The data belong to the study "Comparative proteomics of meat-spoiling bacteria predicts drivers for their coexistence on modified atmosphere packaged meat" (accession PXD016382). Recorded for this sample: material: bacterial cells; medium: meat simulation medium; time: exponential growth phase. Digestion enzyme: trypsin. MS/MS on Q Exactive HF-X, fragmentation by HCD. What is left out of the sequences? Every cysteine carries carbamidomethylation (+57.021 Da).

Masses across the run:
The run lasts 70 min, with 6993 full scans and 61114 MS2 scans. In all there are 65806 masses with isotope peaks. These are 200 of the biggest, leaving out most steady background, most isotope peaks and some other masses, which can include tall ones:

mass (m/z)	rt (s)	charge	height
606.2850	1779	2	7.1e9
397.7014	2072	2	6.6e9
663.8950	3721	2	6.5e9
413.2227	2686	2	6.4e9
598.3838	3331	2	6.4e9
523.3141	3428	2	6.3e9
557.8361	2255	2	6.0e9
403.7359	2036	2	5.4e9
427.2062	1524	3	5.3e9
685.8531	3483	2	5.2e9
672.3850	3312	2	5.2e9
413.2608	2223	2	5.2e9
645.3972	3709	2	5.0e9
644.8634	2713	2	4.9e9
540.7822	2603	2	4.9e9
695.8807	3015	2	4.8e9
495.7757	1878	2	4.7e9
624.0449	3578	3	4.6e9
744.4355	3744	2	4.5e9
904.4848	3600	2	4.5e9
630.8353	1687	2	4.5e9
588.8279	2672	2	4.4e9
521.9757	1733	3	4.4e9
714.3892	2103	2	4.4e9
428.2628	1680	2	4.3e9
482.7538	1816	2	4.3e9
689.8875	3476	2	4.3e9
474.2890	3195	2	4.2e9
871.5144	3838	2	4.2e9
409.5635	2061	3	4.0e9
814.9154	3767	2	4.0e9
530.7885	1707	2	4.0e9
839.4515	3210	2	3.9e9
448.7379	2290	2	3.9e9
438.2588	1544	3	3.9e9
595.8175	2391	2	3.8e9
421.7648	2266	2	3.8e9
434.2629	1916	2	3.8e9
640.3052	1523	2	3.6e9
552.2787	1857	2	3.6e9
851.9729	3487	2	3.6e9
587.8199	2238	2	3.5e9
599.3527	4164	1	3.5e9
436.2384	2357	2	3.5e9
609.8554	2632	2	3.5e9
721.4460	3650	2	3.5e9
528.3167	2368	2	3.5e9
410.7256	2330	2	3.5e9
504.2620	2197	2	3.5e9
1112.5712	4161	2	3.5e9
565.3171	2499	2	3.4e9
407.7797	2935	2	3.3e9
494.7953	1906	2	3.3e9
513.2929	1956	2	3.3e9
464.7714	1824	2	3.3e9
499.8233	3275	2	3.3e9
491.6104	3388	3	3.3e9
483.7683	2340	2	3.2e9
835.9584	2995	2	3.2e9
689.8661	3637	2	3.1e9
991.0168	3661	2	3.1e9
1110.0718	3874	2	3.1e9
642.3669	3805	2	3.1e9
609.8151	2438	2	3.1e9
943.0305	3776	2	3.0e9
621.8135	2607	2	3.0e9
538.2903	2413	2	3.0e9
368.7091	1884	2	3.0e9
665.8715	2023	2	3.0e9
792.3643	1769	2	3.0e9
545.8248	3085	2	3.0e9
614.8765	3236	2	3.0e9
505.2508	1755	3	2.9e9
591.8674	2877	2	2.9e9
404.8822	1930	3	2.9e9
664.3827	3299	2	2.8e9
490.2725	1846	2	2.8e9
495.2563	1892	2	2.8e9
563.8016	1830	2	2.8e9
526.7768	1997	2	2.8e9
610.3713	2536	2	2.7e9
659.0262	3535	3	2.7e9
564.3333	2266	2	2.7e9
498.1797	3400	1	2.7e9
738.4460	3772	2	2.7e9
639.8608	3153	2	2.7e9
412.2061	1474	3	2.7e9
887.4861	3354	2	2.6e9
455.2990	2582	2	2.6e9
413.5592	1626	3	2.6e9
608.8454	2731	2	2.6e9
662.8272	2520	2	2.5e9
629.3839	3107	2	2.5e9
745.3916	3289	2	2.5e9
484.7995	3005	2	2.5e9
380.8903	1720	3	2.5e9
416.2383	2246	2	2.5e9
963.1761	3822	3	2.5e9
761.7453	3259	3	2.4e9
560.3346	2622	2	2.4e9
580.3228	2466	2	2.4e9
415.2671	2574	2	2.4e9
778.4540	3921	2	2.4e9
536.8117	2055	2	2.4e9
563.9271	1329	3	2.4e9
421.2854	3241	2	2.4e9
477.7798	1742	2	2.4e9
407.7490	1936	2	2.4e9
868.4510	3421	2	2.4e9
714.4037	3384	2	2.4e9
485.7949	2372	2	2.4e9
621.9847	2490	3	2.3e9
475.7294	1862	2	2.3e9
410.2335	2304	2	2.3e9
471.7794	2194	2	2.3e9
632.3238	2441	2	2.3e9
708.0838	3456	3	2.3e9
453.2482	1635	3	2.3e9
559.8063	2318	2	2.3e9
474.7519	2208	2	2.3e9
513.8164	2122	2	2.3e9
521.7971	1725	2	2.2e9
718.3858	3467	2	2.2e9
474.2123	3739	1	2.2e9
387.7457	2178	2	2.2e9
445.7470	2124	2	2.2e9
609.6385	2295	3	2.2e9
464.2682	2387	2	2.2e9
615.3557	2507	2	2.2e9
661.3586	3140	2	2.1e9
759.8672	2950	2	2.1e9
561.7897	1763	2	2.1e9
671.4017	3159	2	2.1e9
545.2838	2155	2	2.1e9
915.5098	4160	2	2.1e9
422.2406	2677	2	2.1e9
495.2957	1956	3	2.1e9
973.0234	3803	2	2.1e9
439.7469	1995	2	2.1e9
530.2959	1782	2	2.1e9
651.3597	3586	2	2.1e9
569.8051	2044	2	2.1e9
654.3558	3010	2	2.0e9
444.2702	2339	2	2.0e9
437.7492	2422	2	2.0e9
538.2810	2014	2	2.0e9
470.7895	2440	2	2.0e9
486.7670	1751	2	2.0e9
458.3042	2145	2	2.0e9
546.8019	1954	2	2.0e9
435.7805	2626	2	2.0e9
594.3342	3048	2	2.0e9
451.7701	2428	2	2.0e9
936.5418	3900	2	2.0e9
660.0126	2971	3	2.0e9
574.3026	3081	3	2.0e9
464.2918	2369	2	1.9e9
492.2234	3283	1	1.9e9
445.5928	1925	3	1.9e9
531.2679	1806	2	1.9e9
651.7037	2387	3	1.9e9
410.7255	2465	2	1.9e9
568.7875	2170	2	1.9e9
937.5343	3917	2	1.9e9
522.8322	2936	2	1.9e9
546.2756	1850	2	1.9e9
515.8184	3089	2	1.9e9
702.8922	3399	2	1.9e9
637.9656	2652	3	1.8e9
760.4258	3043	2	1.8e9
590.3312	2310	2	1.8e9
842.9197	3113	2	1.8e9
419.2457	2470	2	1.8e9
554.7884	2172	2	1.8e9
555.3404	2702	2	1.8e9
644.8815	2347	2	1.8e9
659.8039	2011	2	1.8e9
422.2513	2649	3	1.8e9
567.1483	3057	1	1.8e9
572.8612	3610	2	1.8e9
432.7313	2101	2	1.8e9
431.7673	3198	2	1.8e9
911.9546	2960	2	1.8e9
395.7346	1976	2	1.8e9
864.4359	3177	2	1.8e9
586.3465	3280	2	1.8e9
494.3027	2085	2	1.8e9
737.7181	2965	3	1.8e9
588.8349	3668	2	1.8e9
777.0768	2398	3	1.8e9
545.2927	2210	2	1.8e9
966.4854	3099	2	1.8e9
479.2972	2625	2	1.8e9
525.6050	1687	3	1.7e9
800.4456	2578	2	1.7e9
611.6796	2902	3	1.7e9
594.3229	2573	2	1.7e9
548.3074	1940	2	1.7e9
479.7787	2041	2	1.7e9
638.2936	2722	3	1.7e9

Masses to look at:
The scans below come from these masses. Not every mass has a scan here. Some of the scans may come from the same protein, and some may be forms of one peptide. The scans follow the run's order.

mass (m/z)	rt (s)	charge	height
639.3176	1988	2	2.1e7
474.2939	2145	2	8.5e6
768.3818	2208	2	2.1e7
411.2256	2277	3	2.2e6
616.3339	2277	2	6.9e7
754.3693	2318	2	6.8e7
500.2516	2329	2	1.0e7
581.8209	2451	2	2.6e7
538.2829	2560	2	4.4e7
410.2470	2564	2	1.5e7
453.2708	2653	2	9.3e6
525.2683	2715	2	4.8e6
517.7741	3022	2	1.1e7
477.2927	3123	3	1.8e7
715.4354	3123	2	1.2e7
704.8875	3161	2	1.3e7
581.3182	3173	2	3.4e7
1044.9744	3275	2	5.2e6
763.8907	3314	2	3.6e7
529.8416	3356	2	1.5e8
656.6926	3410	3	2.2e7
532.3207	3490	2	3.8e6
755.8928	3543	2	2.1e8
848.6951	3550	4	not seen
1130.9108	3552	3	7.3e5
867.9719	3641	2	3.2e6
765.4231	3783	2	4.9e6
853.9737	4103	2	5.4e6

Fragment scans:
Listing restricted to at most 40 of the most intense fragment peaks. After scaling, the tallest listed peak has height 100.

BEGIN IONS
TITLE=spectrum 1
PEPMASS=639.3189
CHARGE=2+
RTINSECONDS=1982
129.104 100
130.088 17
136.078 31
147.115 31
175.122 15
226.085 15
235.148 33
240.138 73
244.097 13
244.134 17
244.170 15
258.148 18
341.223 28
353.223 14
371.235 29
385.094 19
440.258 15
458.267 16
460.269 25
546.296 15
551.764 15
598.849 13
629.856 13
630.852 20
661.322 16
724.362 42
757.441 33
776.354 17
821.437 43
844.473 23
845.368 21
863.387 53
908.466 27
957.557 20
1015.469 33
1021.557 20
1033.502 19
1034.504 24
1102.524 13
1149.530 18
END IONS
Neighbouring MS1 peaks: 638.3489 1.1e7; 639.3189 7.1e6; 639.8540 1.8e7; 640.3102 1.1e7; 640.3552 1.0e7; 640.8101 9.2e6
Possible identities:
* KDFYPYSTEK (probable, 90%)
Protein: Glycosyltransferase (CKN69_08010, A0A7Z8CYM3)
Peak annotations: {"y1+": 147.115, "y6+": 724.362, "y9+": 1149.530, "b2+": 244.134, "y1-NH3+": 130.088, "y2-H2O+": 258.148, "immonium Y": 136.078}

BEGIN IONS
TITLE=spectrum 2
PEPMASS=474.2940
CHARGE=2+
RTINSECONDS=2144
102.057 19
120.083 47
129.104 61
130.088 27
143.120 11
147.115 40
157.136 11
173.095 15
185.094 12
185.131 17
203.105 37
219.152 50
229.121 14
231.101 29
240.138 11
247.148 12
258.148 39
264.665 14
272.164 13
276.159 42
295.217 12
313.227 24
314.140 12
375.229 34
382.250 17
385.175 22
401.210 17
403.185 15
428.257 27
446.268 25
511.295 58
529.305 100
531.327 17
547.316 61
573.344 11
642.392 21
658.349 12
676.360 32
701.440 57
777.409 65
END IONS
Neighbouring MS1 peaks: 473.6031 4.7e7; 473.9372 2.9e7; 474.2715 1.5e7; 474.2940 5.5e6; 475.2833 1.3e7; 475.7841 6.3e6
Possible identities:
* FVGIIDRK (probable, 90%)
Protein: Glycosyltransferase (CKN69_08010, A0A7Z8CYM3)
Peak annotations: {"y1+": 147.115, "y4+": 531.327, "y6+": 701.440, "b2+": 247.148, "y1-NH3+": 130.088, "y3-NH3+": 401.210, "a2+": 219.152, "immonium F": 120.083}

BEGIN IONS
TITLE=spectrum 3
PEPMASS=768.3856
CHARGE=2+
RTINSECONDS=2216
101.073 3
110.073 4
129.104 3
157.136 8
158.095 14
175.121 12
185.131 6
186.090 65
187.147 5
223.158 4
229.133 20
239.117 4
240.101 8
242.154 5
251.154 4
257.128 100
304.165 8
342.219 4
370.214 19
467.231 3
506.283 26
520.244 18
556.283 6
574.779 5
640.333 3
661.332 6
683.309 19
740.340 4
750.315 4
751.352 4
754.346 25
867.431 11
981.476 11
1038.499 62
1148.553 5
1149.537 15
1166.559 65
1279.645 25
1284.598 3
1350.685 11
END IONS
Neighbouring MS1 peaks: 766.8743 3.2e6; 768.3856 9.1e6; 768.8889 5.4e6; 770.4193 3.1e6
Possible identities:
* NAAIQGNLAYSEER (confident, 99%)
Protein: Glycosyltransferase (CKN69_08010, A0A7Z8CYM3)
Peak annotations: {"y1+": 175.121, "y2+": 304.165, "y4+": 520.244, "y5+": 683.309, "y6+": 754.346, "y7+": 867.431, "y8+": 981.476, "y9+": 1038.499, "y10+": 1166.559, "y11+": 1279.645, "y12+": 1350.685, "b2+": 186.090, "b3+": 257.128, "b4+": 370.214, "y10-H2O+": 1148.553, "y10-NH3+": 1149.537, "y10-H2O++": 574.779, "b3-H2O+": 239.117, "b3-NH3+": 240.101, "a2+": 158.095, "a3+": 229.133, "a4+": 342.219, "internal AI-CO": 157.136, "internal AI": 185.131, "internal IQ": 242.154, "immonium Q": 101.073}

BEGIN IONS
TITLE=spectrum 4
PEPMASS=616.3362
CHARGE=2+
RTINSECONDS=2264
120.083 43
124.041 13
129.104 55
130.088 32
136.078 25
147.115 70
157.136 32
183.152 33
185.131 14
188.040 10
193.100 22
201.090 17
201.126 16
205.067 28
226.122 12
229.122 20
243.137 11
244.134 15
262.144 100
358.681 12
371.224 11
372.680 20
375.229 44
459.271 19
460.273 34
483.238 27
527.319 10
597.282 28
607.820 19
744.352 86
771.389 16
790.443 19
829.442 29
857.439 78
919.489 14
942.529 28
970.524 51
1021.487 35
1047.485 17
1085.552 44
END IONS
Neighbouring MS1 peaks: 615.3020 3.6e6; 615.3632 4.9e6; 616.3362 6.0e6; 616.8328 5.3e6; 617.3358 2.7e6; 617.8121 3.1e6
Possible identities:
* RGPGDNFIIDK (confident, 99%)
Protein: GTPase Era (era, A0AAW8RC94)
Peak annotations: {"y1+": 147.115, "y2+": 262.144, "y3+": 375.229, "b5+": 483.238, "b6+": 597.282, "b7+": 744.352, "b7++": 372.680, "b8+": 857.439, "b9+": 970.524, "b10+": 1085.552, "y1-H2O+": 129.104, "y1-NH3+": 130.088, "y2-H2O+": 244.134, "a8+": 829.442, "a9+": 942.529, "precursor-NH3++": 607.820, "internal ID-CO": 201.126, "internal ID": 229.122, "immonium F": 120.083}

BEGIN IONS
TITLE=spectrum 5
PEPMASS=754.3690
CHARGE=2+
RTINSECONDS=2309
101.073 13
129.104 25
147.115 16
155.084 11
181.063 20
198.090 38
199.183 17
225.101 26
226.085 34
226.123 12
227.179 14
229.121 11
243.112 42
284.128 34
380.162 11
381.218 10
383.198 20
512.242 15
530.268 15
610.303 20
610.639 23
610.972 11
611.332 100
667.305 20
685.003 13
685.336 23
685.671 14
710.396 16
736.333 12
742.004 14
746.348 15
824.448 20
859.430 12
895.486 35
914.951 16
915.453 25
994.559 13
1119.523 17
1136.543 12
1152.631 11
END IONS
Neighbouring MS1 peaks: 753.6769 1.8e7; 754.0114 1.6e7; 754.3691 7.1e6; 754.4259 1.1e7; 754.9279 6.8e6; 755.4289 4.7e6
Possible identities:
* DKQNYLTDYGYK (probable, 90%)
Protein: GTPase Era (era, A0AAW8RC94)
Peak annotations: {"y1+": 147.115, "y4+": 530.268, "y6+": 746.348, "y7+": 859.430, "y9+": 1136.543, "y1-H2O+": 129.104, "y9-NH3+": 1119.523, "b2-H2O+": 226.123, "immonium Q": 101.073}
Likely also present: ILEGTVANVPPQGGR (2+), giving b2+ 227.179, y6+ 611.332, y8+ 824.448, y9+ 895.486, y10+ 994.559, y12+ 1152.631

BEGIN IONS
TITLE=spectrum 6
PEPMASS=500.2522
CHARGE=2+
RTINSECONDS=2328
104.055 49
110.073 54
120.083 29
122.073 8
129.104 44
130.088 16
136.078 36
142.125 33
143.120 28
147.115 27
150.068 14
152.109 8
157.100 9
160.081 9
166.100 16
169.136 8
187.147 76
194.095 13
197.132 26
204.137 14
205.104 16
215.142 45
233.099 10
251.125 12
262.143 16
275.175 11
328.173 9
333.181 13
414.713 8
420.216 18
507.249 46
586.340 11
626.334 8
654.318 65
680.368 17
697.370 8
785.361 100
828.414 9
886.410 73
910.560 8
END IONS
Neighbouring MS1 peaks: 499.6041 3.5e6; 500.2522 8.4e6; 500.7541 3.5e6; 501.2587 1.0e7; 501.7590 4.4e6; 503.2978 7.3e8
Possible identities:
* ITMFSSADK (confident, 99%)
Protein: Glycosyltransferase (CKN69_08010, A0A7Z8CYM3)
Peak annotations: {"y1+": 147.115, "y2+": 262.143, "y3+": 333.181, "y4+": 420.216, "y5+": 507.249, "y6+": 654.318, "y7+": 785.361, "y8+": 886.410, "b2+": 215.142, "y1-H2O+": 129.104, "y1-NH3+": 130.088, "b2-H2O+": 197.132, "b3-H2O+": 328.173, "a2+": 187.147, "internal TM-CO": 205.104, "internal TM": 233.099, "immonium M": 104.055, "immonium F": 120.083}

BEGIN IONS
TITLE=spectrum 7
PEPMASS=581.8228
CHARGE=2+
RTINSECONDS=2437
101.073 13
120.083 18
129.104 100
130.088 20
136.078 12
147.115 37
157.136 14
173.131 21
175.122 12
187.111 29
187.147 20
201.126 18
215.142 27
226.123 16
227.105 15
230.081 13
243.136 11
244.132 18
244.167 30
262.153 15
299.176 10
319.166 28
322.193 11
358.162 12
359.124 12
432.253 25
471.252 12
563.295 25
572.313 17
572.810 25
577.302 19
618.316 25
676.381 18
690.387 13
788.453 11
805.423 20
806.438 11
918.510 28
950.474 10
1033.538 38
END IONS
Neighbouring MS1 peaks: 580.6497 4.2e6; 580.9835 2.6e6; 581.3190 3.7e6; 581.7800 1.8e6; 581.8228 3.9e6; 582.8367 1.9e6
Possible identities:
* KDIEIMLGDK with an M+1 precursor (confident, 99%)
Protein: GTPase Era (era, A0AAW8RC94)
Peak annotations: {"y1+": 147.115, "y3+": 319.166, "y4+": 432.253, "y5+": 563.295, "y6+": 676.381, "y7+": 805.423, "y8+": 918.510, "y9+": 1033.538, "b2+": 244.132, "y1-H2O+": 129.104, "y1-NH3+": 130.088, "b2-H2O+": 226.123, "b2-NH3+": 227.105, "precursor-H2O++": 572.313, "precursor-NH3++": 572.810, "internal DIEI": 471.252}

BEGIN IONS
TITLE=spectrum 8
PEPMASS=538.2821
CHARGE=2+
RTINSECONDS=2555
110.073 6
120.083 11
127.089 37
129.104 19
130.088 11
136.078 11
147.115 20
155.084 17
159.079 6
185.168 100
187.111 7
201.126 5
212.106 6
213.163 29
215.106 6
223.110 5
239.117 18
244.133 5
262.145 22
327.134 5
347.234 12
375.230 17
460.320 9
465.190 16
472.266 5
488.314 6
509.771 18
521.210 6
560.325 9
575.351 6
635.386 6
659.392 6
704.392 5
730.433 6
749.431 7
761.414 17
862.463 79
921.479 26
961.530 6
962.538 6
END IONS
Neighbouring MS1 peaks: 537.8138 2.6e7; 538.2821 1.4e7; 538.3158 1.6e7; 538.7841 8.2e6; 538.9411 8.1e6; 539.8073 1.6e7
Compared with scan 4, the neutral mass is about 156.11 Da lighter. Recurring here: scan 4's y1+, y2+ and y3+. Moved by the same mass: scan 4's b5+ to 327.134 (b4+ here).
Possible identities:
* GPGDNFIIDK (confident, 99%)
Protein: GTPase Era (era, A0AAW8RC94)
Peak annotations: {"y1+": 147.115, "y2+": 262.145, "y3+": 375.230, "y4+": 488.314, "y5+": 635.386, "y6+": 749.431, "y8+": 921.479, "y9++": 509.771, "b2+": 155.084, "b3+": 212.106, "b4+": 327.134, "y1-H2O+": 129.104, "y1-NH3+": 130.088, "y2-H2O+": 244.133, "a2+": 127.089, "immonium F": 120.083}

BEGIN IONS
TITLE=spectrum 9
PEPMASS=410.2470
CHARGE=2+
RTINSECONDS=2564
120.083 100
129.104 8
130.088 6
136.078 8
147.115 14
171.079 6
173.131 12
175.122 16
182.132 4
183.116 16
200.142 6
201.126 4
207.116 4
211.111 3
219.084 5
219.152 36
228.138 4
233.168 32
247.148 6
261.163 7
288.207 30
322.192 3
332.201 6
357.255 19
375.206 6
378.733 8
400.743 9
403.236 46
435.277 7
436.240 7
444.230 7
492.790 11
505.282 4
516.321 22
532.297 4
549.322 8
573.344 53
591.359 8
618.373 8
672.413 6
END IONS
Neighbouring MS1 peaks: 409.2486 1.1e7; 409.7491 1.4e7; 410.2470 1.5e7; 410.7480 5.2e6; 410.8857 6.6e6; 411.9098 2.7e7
Relative to scan 2, this peptide measures about 128.09 Da lighter. The peaks in common include that scan's b2+. Moved by the same mass: scan 2's y4+ to 403.236 (y3+ here), y6+ to 573.344 (y5+ here).
Possible identities:
* FVGIIDR (confident, 99%)
Protein: Glycosyltransferase (CKN69_08010, A0A7Z8CYM3)
Peak annotations: {"y1+": 175.122, "y3+": 403.236, "y4+": 516.321, "y5+": 573.344, "y6+": 672.413, "b2+": 247.148, "a2+": 219.152, "immonium F": 120.083}

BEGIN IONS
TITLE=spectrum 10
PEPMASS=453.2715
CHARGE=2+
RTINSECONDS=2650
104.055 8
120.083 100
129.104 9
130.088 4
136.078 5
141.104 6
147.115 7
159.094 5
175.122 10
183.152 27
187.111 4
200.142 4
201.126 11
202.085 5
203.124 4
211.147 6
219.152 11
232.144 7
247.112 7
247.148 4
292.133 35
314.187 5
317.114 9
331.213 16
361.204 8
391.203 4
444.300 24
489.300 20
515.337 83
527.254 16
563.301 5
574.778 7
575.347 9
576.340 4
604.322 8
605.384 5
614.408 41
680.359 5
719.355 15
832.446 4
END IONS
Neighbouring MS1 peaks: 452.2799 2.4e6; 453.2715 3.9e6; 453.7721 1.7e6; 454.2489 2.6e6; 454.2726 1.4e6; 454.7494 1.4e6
Possible identities:
* SGFVAIVGR (confident, 99%)
Protein: GTPase Era (era, A0AAW8RC94)
Peak annotations: {"y1+": 175.122, "y2+": 232.144, "y3+": 331.213, "y4+": 444.300, "y5+": 515.337, "y6+": 614.408, "b3+": 292.133, "b4+": 391.203, "y3-NH3+": 314.187, "internal FV-CO": 219.152, "internal FV": 247.148, "immonium F": 120.083}

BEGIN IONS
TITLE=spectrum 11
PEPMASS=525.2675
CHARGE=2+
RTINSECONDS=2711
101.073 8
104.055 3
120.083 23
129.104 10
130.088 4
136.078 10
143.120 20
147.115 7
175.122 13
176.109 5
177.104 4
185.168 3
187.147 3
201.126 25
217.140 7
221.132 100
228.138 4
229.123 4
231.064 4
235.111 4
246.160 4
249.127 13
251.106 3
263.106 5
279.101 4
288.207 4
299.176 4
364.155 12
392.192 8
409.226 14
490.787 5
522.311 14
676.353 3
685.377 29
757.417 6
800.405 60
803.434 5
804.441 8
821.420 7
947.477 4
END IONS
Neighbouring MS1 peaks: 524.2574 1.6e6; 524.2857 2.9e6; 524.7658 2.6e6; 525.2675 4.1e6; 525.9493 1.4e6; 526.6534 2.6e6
Possible identities:
* TFDYLYAR with an M+1 precursor (probable, 90%)
Protein: ABC transporter (CKN69_08435, A0A7Z8CY07)
Peak annotations: {"y1+": 175.122, "y2+": 246.160, "y3+": 409.226, "y4+": 522.311, "y5+": 685.377, "y6+": 800.405, "y7+": 947.477, "b2+": 249.127, "b3+": 364.155, "a2+": 221.132, "internal YA": 235.111, "internal DY-CO": 251.106, "internal FD": 263.106, "internal DY": 279.101, "immonium F": 120.083, "immonium Y": 136.078}

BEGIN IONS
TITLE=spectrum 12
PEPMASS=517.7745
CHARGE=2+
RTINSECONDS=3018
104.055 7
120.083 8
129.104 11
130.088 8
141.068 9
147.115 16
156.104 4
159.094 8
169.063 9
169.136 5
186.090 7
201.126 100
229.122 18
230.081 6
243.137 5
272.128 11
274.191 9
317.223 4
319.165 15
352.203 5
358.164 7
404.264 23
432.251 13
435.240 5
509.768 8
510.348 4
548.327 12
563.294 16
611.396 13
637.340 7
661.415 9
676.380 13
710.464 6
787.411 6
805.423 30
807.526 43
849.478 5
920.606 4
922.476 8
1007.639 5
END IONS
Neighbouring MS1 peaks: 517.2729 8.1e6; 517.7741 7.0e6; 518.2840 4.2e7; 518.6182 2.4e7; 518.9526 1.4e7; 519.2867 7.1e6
Possible identities:
* DIEIMLGDK with an M+1 precursor (confident, 99%)
Protein: GTPase Era (era, A0AAW8RC94)
Peak annotations: {"y1+": 147.115, "y3+": 319.165, "y4+": 432.251, "y5+": 563.294, "y6+": 676.380, "y7+": 805.423, "b2+": 229.122, "b3+": 358.164, "y1-H2O+": 129.104, "y1-NH3+": 130.088, "y7-H2O+": 787.411, "a2+": 201.126, "internal IE": 243.137, "immonium M": 104.055}

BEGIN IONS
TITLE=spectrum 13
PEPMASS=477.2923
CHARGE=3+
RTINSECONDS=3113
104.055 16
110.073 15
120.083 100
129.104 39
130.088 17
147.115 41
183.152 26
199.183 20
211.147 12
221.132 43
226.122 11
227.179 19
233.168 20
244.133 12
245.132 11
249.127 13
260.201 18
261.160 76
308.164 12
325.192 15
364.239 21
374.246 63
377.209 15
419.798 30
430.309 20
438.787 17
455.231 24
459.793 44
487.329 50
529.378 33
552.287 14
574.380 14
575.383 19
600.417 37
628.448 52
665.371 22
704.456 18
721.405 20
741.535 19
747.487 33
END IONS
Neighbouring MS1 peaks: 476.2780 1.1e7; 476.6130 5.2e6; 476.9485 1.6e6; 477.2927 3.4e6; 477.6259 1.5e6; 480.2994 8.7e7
Possible identities:
* ENKTPIFLIINK (confident, 99%)
Protein: GTPase Era (era, A0AAW8RC94)
Peak annotations: {"y1+": 147.115, "y2+": 261.160, "y3+": 374.246, "y4+": 487.329, "y5+": 600.417, "y6+": 747.487, "y1-H2O+": 129.104, "y1-NH3+": 130.088, "y2-NH3+": 244.133, "b4-H2O+": 455.231, "b5-H2O+": 552.287, "b6-H2O+": 665.371, "internal PI-CO": 183.152, "internal LI-CO": 199.183, "internal PI": 211.147, "internal LI": 227.179, "immonium F": 120.083}
Likely also present: NPLVVGILK (2+), giving y2+ 260.201, b3+ 325.192, y4+ 430.309, y5+ 529.378, y6+ 628.448, y7+ 741.535

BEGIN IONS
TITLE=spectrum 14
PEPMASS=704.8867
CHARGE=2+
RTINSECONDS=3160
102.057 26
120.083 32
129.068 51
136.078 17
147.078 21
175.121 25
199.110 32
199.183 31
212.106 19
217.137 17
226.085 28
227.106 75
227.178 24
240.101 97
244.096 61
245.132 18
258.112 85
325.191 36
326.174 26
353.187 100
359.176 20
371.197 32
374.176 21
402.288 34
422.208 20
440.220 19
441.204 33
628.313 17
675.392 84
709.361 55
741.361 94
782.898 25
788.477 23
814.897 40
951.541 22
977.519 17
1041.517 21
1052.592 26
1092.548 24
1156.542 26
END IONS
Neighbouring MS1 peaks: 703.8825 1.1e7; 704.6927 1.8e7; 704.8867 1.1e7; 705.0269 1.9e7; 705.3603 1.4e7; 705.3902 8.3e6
Possible identities:
* ENITYIPNFVAK (confident, 99%)
Protein: Glycosyltransferase (CKN69_08010, A0A7Z8CYM3)
Peak annotations: {"y6+": 675.392, "y7+": 788.477, "y8+": 951.541, "y9+": 1052.592, "b2+": 244.096, "b9+": 1092.548, "b2-H2O+": 226.085, "b4-H2O+": 440.220, "b4-NH3+": 441.204, "a1+": 102.057, "internal IPN": 325.191, "internal PNF": 359.176, "immonium F": 120.083, "immonium Y": 136.078}

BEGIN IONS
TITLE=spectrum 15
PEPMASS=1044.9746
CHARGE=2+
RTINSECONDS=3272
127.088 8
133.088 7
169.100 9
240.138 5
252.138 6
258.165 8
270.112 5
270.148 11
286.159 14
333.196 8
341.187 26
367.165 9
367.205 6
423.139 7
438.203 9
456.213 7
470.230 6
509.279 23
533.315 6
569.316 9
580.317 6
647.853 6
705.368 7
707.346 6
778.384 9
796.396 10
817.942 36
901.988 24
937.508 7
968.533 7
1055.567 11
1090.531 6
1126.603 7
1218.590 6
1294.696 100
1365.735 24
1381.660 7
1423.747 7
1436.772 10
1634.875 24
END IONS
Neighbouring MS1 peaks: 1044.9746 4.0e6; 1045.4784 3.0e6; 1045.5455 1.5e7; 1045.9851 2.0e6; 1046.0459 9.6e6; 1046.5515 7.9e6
Possible identities:
* VWCDFYQQQEGDSLWK (probable, 90%)
Protein: Glycosyltransferase (CKN69_08010, A0A7Z8CYM3)
Peak annotations: {"y2+": 333.196, "y4+": 533.315, "y6+": 705.368, "y9+": 1090.531, "y10+": 1218.590, "y11+": 1381.660, "b2+": 286.159, "a2+": 258.165}
Likely also present: ESAPAPTAAPAASGASALFQFK (2+), giving b5+ 456.213, y4+ 569.316, b9+ 796.396, y9+ 968.533, y10+ 1055.567, y11+ 1126.603, y13+ 1294.696, y14+ 1365.735, y15+ 1436.772, y17+ 1634.875

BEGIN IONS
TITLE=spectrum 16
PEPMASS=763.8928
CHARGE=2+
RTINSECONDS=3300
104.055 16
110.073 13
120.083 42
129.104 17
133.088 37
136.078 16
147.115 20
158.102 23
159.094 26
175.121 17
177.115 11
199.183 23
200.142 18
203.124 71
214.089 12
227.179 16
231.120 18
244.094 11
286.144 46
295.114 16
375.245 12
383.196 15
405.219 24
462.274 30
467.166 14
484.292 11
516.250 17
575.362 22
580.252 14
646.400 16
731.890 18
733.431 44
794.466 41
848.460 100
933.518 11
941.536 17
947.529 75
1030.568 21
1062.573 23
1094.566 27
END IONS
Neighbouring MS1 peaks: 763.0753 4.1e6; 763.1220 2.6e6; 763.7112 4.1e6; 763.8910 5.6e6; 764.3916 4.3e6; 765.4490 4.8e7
Possible identities:
* LGDFM(+15.99)VDSALSSLR (confident, 99%)
Protein: GTPase Era (era, A0AAW8RC94)
Peak annotations: {"y1+": 175.121, "y3+": 375.245, "y4+": 462.274, "y5+": 575.362, "y6+": 646.400, "y7+": 733.431, "y8+": 848.460, "y9+": 947.529, "y10+": 1094.566, "b3+": 286.144, "b5+": 580.252, "y10-CH4SO+": 1030.568, "b5-CH4SO+": 516.250, "precursor-CH4SO++": 731.890, "internal FM(+15.99)": 295.114, "internal GDFM(+15.99)": 467.166, "immonium M": 104.055, "immonium F": 120.083}

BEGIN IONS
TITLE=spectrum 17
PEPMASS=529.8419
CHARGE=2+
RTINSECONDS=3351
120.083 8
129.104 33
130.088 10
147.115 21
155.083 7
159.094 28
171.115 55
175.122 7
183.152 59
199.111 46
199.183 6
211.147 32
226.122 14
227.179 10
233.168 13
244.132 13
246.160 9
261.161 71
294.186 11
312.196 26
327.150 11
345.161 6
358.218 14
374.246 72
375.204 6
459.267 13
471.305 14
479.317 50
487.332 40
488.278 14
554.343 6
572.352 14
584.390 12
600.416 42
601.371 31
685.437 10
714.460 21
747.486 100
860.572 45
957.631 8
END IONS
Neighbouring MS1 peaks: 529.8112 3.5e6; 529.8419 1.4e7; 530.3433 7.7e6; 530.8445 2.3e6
Against scan 13, this peptide measures about 371.19 Da lighter. Recurring here: that scan's y1+, y2+, y3+, y4+, y5+ and y6+.
Possible identities:
* TPIFLIINK (confident, 99%)
Protein: GTPase Era (era, A0AAW8RC94)
Peak annotations: {"y1+": 147.115, "y2+": 261.161, "y3+": 374.246, "y4+": 487.332, "y5+": 600.416, "y6+": 747.486, "y7+": 860.572, "y8+": 957.631, "y8++": 479.317, "b2+": 199.111, "b3+": 312.196, "b4+": 459.267, "b5+": 572.352, "b6+": 685.437, "y1-H2O+": 129.104, "y1-NH3+": 130.088, "y2-NH3+": 244.132, "b3-H2O+": 294.186, "b5-H2O+": 554.343, "a2+": 171.115, "internal PI-CO": 183.152, "internal LI-CO": 199.183, "internal PI": 211.147, "internal LI": 227.179, "internal PIF": 358.218, "internal PIFL": 471.305, "internal PIFLI": 584.390, "immonium F": 120.083}
Likely also present: GTWLLLEAR (2+), giving y1+ 175.122, y2+ 246.160, b3+ 345.161, y3+ 375.204, y5+ 601.371, y6+ 714.460

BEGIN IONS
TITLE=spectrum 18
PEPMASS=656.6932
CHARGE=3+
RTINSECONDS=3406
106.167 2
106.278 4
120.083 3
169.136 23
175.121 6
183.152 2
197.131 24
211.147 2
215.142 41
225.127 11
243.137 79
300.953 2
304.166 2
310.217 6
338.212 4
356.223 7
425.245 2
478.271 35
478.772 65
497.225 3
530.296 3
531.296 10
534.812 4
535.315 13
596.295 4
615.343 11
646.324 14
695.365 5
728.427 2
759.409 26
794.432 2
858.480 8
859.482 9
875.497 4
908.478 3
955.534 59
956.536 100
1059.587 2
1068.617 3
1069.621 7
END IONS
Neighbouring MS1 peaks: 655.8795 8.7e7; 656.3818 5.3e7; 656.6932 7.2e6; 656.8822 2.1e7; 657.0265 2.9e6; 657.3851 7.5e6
Possible identities:
* MDHLVVVNPSFIPELEK with an M+1 precursor (probable, 90%)
Protein: Glycosyltransferase (CKN69_08010, A0A7Z8CYM3)
Peak annotations: {"y5+": 615.343, "y6+": 728.427, "y7+": 875.497, "y9+": 1059.587, "y9++": 530.296, "b4+": 497.225, "b5+": 596.295, "b6+": 695.365, "b7+": 794.432, "b8+": 908.478, "y7-NH3+": 858.480, "immonium F": 120.083, "y7-NH3+ M+1": 859.482}

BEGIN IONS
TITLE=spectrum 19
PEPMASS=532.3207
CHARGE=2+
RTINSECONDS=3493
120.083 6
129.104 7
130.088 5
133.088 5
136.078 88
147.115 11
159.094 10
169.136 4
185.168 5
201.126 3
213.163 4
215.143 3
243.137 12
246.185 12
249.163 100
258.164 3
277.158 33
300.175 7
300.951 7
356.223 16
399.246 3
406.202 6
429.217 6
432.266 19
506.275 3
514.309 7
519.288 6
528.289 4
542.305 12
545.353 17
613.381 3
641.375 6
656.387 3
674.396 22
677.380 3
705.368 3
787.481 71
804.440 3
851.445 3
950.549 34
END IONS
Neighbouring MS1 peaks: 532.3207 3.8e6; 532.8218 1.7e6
Possible identities:
* IYLELWVK (confident, 99%)
Protein: GTPase Era (era, A0AAW8RC94)
Peak annotations: {"y1+": 147.115, "y2+": 246.185, "y3+": 432.266, "y4+": 545.353, "y5+": 674.396, "y6+": 787.481, "y7+": 950.549, "b2+": 277.158, "b4+": 519.288, "y1-H2O+": 129.104, "y1-NH3+": 130.088, "y5-H2O+": 656.387, "a2+": 249.163, "internal LE-CO": 215.143, "internal LE": 243.137, "internal LW": 300.175, "internal LEL": 356.223, "internal LWV": 399.246, "internal YLE": 406.202, "internal ELW": 429.217, "internal ELWV": 528.289, "internal LELW": 542.305, "immonium Y": 136.078, "immonium W": 159.094}

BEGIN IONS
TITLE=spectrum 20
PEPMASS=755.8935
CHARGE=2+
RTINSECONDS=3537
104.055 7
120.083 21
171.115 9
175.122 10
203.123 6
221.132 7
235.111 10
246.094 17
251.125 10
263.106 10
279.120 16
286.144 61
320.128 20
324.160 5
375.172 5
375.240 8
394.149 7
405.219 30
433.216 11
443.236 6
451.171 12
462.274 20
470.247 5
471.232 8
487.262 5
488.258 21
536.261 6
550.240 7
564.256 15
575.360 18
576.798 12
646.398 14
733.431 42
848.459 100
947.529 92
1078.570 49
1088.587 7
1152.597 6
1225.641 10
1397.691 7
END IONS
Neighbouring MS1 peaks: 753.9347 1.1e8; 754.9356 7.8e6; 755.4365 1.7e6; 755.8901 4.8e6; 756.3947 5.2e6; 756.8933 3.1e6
Against scan 16, this peptide measures about 16.00 Da lighter. Shared peaks include that scan's y1+, y3+, y4+, y5+, y6+, y7+, y8+ and y9+. Moved by the same mass: scan 16's b5+ to 564.256, y10+ to 1078.570.
Possible identities:
* LGDFMVDSALSSLR (confident, 99%)
Protein: GTPase Era (era, A0AAW8RC94)
Peak annotations: {"y1+": 175.122, "y3+": 375.240, "y4+": 462.274, "y5+": 575.360, "y6+": 646.398, "y7+": 733.431, "y8+": 848.459, "y9+": 947.529, "y10+": 1078.570, "y11+": 1225.641, "y13+": 1397.691, "b2+": 171.115, "b3+": 286.144, "b4+": 433.216, "b5+": 564.256, "a4+": 405.219, "a5+": 536.261, "internal DF-CO": 235.111, "internal FM-CO": 251.125, "internal DF": 263.106, "internal FM": 279.120, "internal GDF": 320.128, "internal DFM": 394.149, "internal GDFM": 451.171, "immonium M": 104.055, "immonium F": 120.083}

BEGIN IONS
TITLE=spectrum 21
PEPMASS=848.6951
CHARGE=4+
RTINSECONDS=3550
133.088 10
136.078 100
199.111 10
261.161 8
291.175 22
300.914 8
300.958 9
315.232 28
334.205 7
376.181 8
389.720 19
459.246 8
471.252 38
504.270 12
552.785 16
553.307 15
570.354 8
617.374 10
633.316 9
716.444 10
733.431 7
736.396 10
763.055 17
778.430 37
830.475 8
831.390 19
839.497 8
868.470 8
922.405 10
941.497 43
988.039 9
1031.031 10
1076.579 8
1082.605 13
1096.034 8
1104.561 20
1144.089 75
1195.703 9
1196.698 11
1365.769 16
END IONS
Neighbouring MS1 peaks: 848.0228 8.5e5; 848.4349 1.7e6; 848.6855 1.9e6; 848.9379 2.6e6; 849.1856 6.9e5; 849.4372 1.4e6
Possible identities:
* RLPEGPQYYPEDQVTDHPEYFIVSELIR with an M+1 precursor (probable, 90%)
Protein: GTPase Era (era, A0AAW8RC94)
Peak annotations: {"y5+": 617.374, "y6+": 716.444, "y11+": 1365.769, "y17++": 1031.031, "y19++": 1144.089, "y19+++": 763.055, "b7+": 778.430, "b7++": 389.720, "b8+": 941.497, "b8++": 471.252, "b9+": 1104.561, "b9++": 552.785, "immonium Y": 136.078}

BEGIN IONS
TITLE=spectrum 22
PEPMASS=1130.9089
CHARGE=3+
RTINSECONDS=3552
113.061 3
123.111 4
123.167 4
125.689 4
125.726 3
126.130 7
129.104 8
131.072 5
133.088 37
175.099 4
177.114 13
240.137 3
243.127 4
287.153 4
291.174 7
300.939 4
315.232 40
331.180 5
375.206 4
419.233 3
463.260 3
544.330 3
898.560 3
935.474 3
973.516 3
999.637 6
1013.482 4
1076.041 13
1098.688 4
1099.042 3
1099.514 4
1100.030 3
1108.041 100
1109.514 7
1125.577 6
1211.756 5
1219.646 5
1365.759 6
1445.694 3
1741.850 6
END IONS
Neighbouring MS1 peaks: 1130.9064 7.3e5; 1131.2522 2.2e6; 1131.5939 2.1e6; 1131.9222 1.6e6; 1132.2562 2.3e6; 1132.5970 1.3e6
Possible identities: no confident match

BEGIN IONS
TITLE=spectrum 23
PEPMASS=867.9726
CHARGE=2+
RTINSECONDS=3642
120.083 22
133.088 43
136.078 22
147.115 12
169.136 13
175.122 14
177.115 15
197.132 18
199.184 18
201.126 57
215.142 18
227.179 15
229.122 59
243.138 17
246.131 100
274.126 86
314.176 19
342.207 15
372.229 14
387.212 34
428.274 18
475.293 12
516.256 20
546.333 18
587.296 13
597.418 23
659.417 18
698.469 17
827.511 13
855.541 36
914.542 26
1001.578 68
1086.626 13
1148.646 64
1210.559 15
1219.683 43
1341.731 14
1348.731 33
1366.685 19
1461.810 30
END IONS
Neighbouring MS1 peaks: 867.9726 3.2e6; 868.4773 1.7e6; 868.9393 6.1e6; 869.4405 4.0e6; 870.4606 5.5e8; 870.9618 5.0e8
Possible identities:
* CILEAFSSETPVLLR (confident, 99%)
Protein: Glycosyltransferase (CKN69_08010, A0A7Z8CYM3)
Peak annotations: {"y1+": 175.122, "y5+": 597.418, "y6+": 698.469, "y7+": 827.511, "y8+": 914.542, "y9+": 1001.578, "y10+": 1148.646, "y11+": 1219.683, "y12+": 1348.731, "y13+": 1461.810, "b2+": 274.126, "b3+": 387.212, "b4+": 516.256, "b5+": 587.296, "a2+": 246.131, "internal PV-CO": 169.136, "internal PV": 197.132, "internal IL-CO": 199.184, "internal LE-CO": 215.142, "internal IL": 227.179, "internal LE": 243.138, "internal LEA": 314.176, "immonium F": 120.083}

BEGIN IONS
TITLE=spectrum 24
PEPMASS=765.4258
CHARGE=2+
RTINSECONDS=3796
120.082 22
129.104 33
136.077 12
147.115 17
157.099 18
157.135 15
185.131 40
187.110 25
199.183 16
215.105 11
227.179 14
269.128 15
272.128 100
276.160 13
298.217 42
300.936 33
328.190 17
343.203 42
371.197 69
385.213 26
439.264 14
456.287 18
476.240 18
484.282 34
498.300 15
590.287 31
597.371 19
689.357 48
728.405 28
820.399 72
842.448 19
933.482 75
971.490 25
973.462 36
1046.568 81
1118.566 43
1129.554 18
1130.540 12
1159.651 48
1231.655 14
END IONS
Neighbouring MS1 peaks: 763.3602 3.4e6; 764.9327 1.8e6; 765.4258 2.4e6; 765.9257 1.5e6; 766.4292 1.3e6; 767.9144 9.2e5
Possible identities:
* GVDVILLMVNAEEK (confident, 99%)
Protein: GTPase Era (era, A0AAW8RC94)
Peak annotations: {"y1+": 147.115, "y2+": 276.160, "y4+": 476.240, "y5+": 590.287, "y6+": 689.357, "y7+": 820.399, "y8+": 933.482, "y9+": 1046.568, "y10+": 1159.651, "b2+": 157.099, "b3+": 272.128, "b4+": 371.197, "b5+": 484.282, "b6+": 597.371, "y13-NH3++": 728.405, "a2+": 129.104, "a4+": 343.203, "a5+": 456.287, "internal VD-CO": 187.110, "internal IL-CO": 199.183, "internal VD": 215.105, "internal IL": 227.179, "internal DVI": 328.190}

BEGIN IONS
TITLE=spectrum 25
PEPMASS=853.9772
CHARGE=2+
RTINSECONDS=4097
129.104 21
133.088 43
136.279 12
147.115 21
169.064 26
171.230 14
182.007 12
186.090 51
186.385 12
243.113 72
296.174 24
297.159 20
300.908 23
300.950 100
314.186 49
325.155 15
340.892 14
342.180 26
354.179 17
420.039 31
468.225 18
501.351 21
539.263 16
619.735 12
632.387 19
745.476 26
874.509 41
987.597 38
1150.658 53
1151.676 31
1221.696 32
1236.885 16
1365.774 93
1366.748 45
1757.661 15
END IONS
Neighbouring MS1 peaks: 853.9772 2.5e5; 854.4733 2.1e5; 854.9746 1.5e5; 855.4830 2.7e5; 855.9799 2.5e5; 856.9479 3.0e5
Possible identities:
* GQGVGSAYLELMQLLK (confident, 99%)
Protein: Glycosyltransferase (CKN69_08010, A0A7Z8CYM3)
Peak annotations: {"y1+": 147.115, "y4+": 501.351, "y5+": 632.387, "y6+": 745.476, "y7+": 874.509, "y8+": 987.597, "y9+": 1150.658, "y10+": 1221.696, "y12+": 1365.774, "b2+": 186.090, "b3+": 243.113, "b4+": 342.180, "y1-H2O+": 129.104, "b2-NH3+": 169.064, "b4-NH3+": 325.155, "b6-H2O+": 468.225, "b7-H2O+": 539.263, "a4+": 314.186}

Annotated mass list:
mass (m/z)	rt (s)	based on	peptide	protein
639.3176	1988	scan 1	KDFYPYSTEK	Glycosyltransferase (A0A7Z8CYM3)
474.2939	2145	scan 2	FVGIIDRK	Glycosyltransferase (A0A7Z8CYM3)
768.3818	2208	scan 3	NAAIQGNLAYSEER	Glycosyltransferase (A0A7Z8CYM3)
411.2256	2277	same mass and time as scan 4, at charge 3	RGPGDNFIIDK	era
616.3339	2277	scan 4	RGPGDNFIIDK	era
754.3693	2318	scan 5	DKQNYLTDYGYK	era
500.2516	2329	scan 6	ITMFSSADK	Glycosyltransferase (A0A7Z8CYM3)
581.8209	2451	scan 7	KDIEIMLGDK with an M+1 precursor	era
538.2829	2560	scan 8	GPGDNFIIDK	era
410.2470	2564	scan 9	FVGIIDR	Glycosyltransferase (A0A7Z8CYM3)
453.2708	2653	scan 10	SGFVAIVGR	era
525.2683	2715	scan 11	TFDYLYAR with an M+1 precursor	ABC transporter (A0A7Z8CY07)
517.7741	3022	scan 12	DIEIMLGDK with an M+1 precursor	era
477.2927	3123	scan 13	ENKTPIFLIINK	era
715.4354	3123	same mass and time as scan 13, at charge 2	ENKTPIFLIINK	era
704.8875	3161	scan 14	ENITYIPNFVAK	Glycosyltransferase (A0A7Z8CYM3)
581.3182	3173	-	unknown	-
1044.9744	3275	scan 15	VWCDFYQQQEGDSLWK	Glycosyltransferase (A0A7Z8CYM3)
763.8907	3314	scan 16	LGDFM(+15.99)VDSALSSLR	era
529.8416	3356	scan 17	TPIFLIINK	era
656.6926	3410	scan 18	MDHLVVVNPSFIPELEK with an M+1 precursor	Glycosyltransferase (A0A7Z8CYM3)
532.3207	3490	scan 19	IYLELWVK	era
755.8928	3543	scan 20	LGDFMVDSALSSLR	era
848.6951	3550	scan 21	RLPEGPQYYPEDQVTDHPEYFIVSELIR with an M+1 precursor	era
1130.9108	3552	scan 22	unknown	-
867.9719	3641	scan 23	CILEAFSSETPVLLR	Glycosyltransferase (A0A7Z8CYM3)
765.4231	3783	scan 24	GVDVILLMVNAEEK	era
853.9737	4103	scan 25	GQGVGSAYLELMQLLK	Glycosyltransferase (A0A7Z8CYM3)

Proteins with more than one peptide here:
- Scans 1, 2, 3, 6, 9, 14, 15, 18, 23 and 25: 10 peptides of Glycosyltransferase (CKN69_08010, A0A7Z8CYM3). These scans cover residues 4-12, 15-30, 108-124, 130-151, 226-233, 257-271, 312-325 and 329-344 of its 350 residues.
- Scans 4, 5, 7, 8, 10, 12, 13, 16, 17, 19, 20, 21 and 24: 12 peptides of GTPase Era (era, A0AAW8RC94). These scans cover residues 6-14, 71-109, 112-123, 169-196, 260-277 and 284-295 of its 299 residues.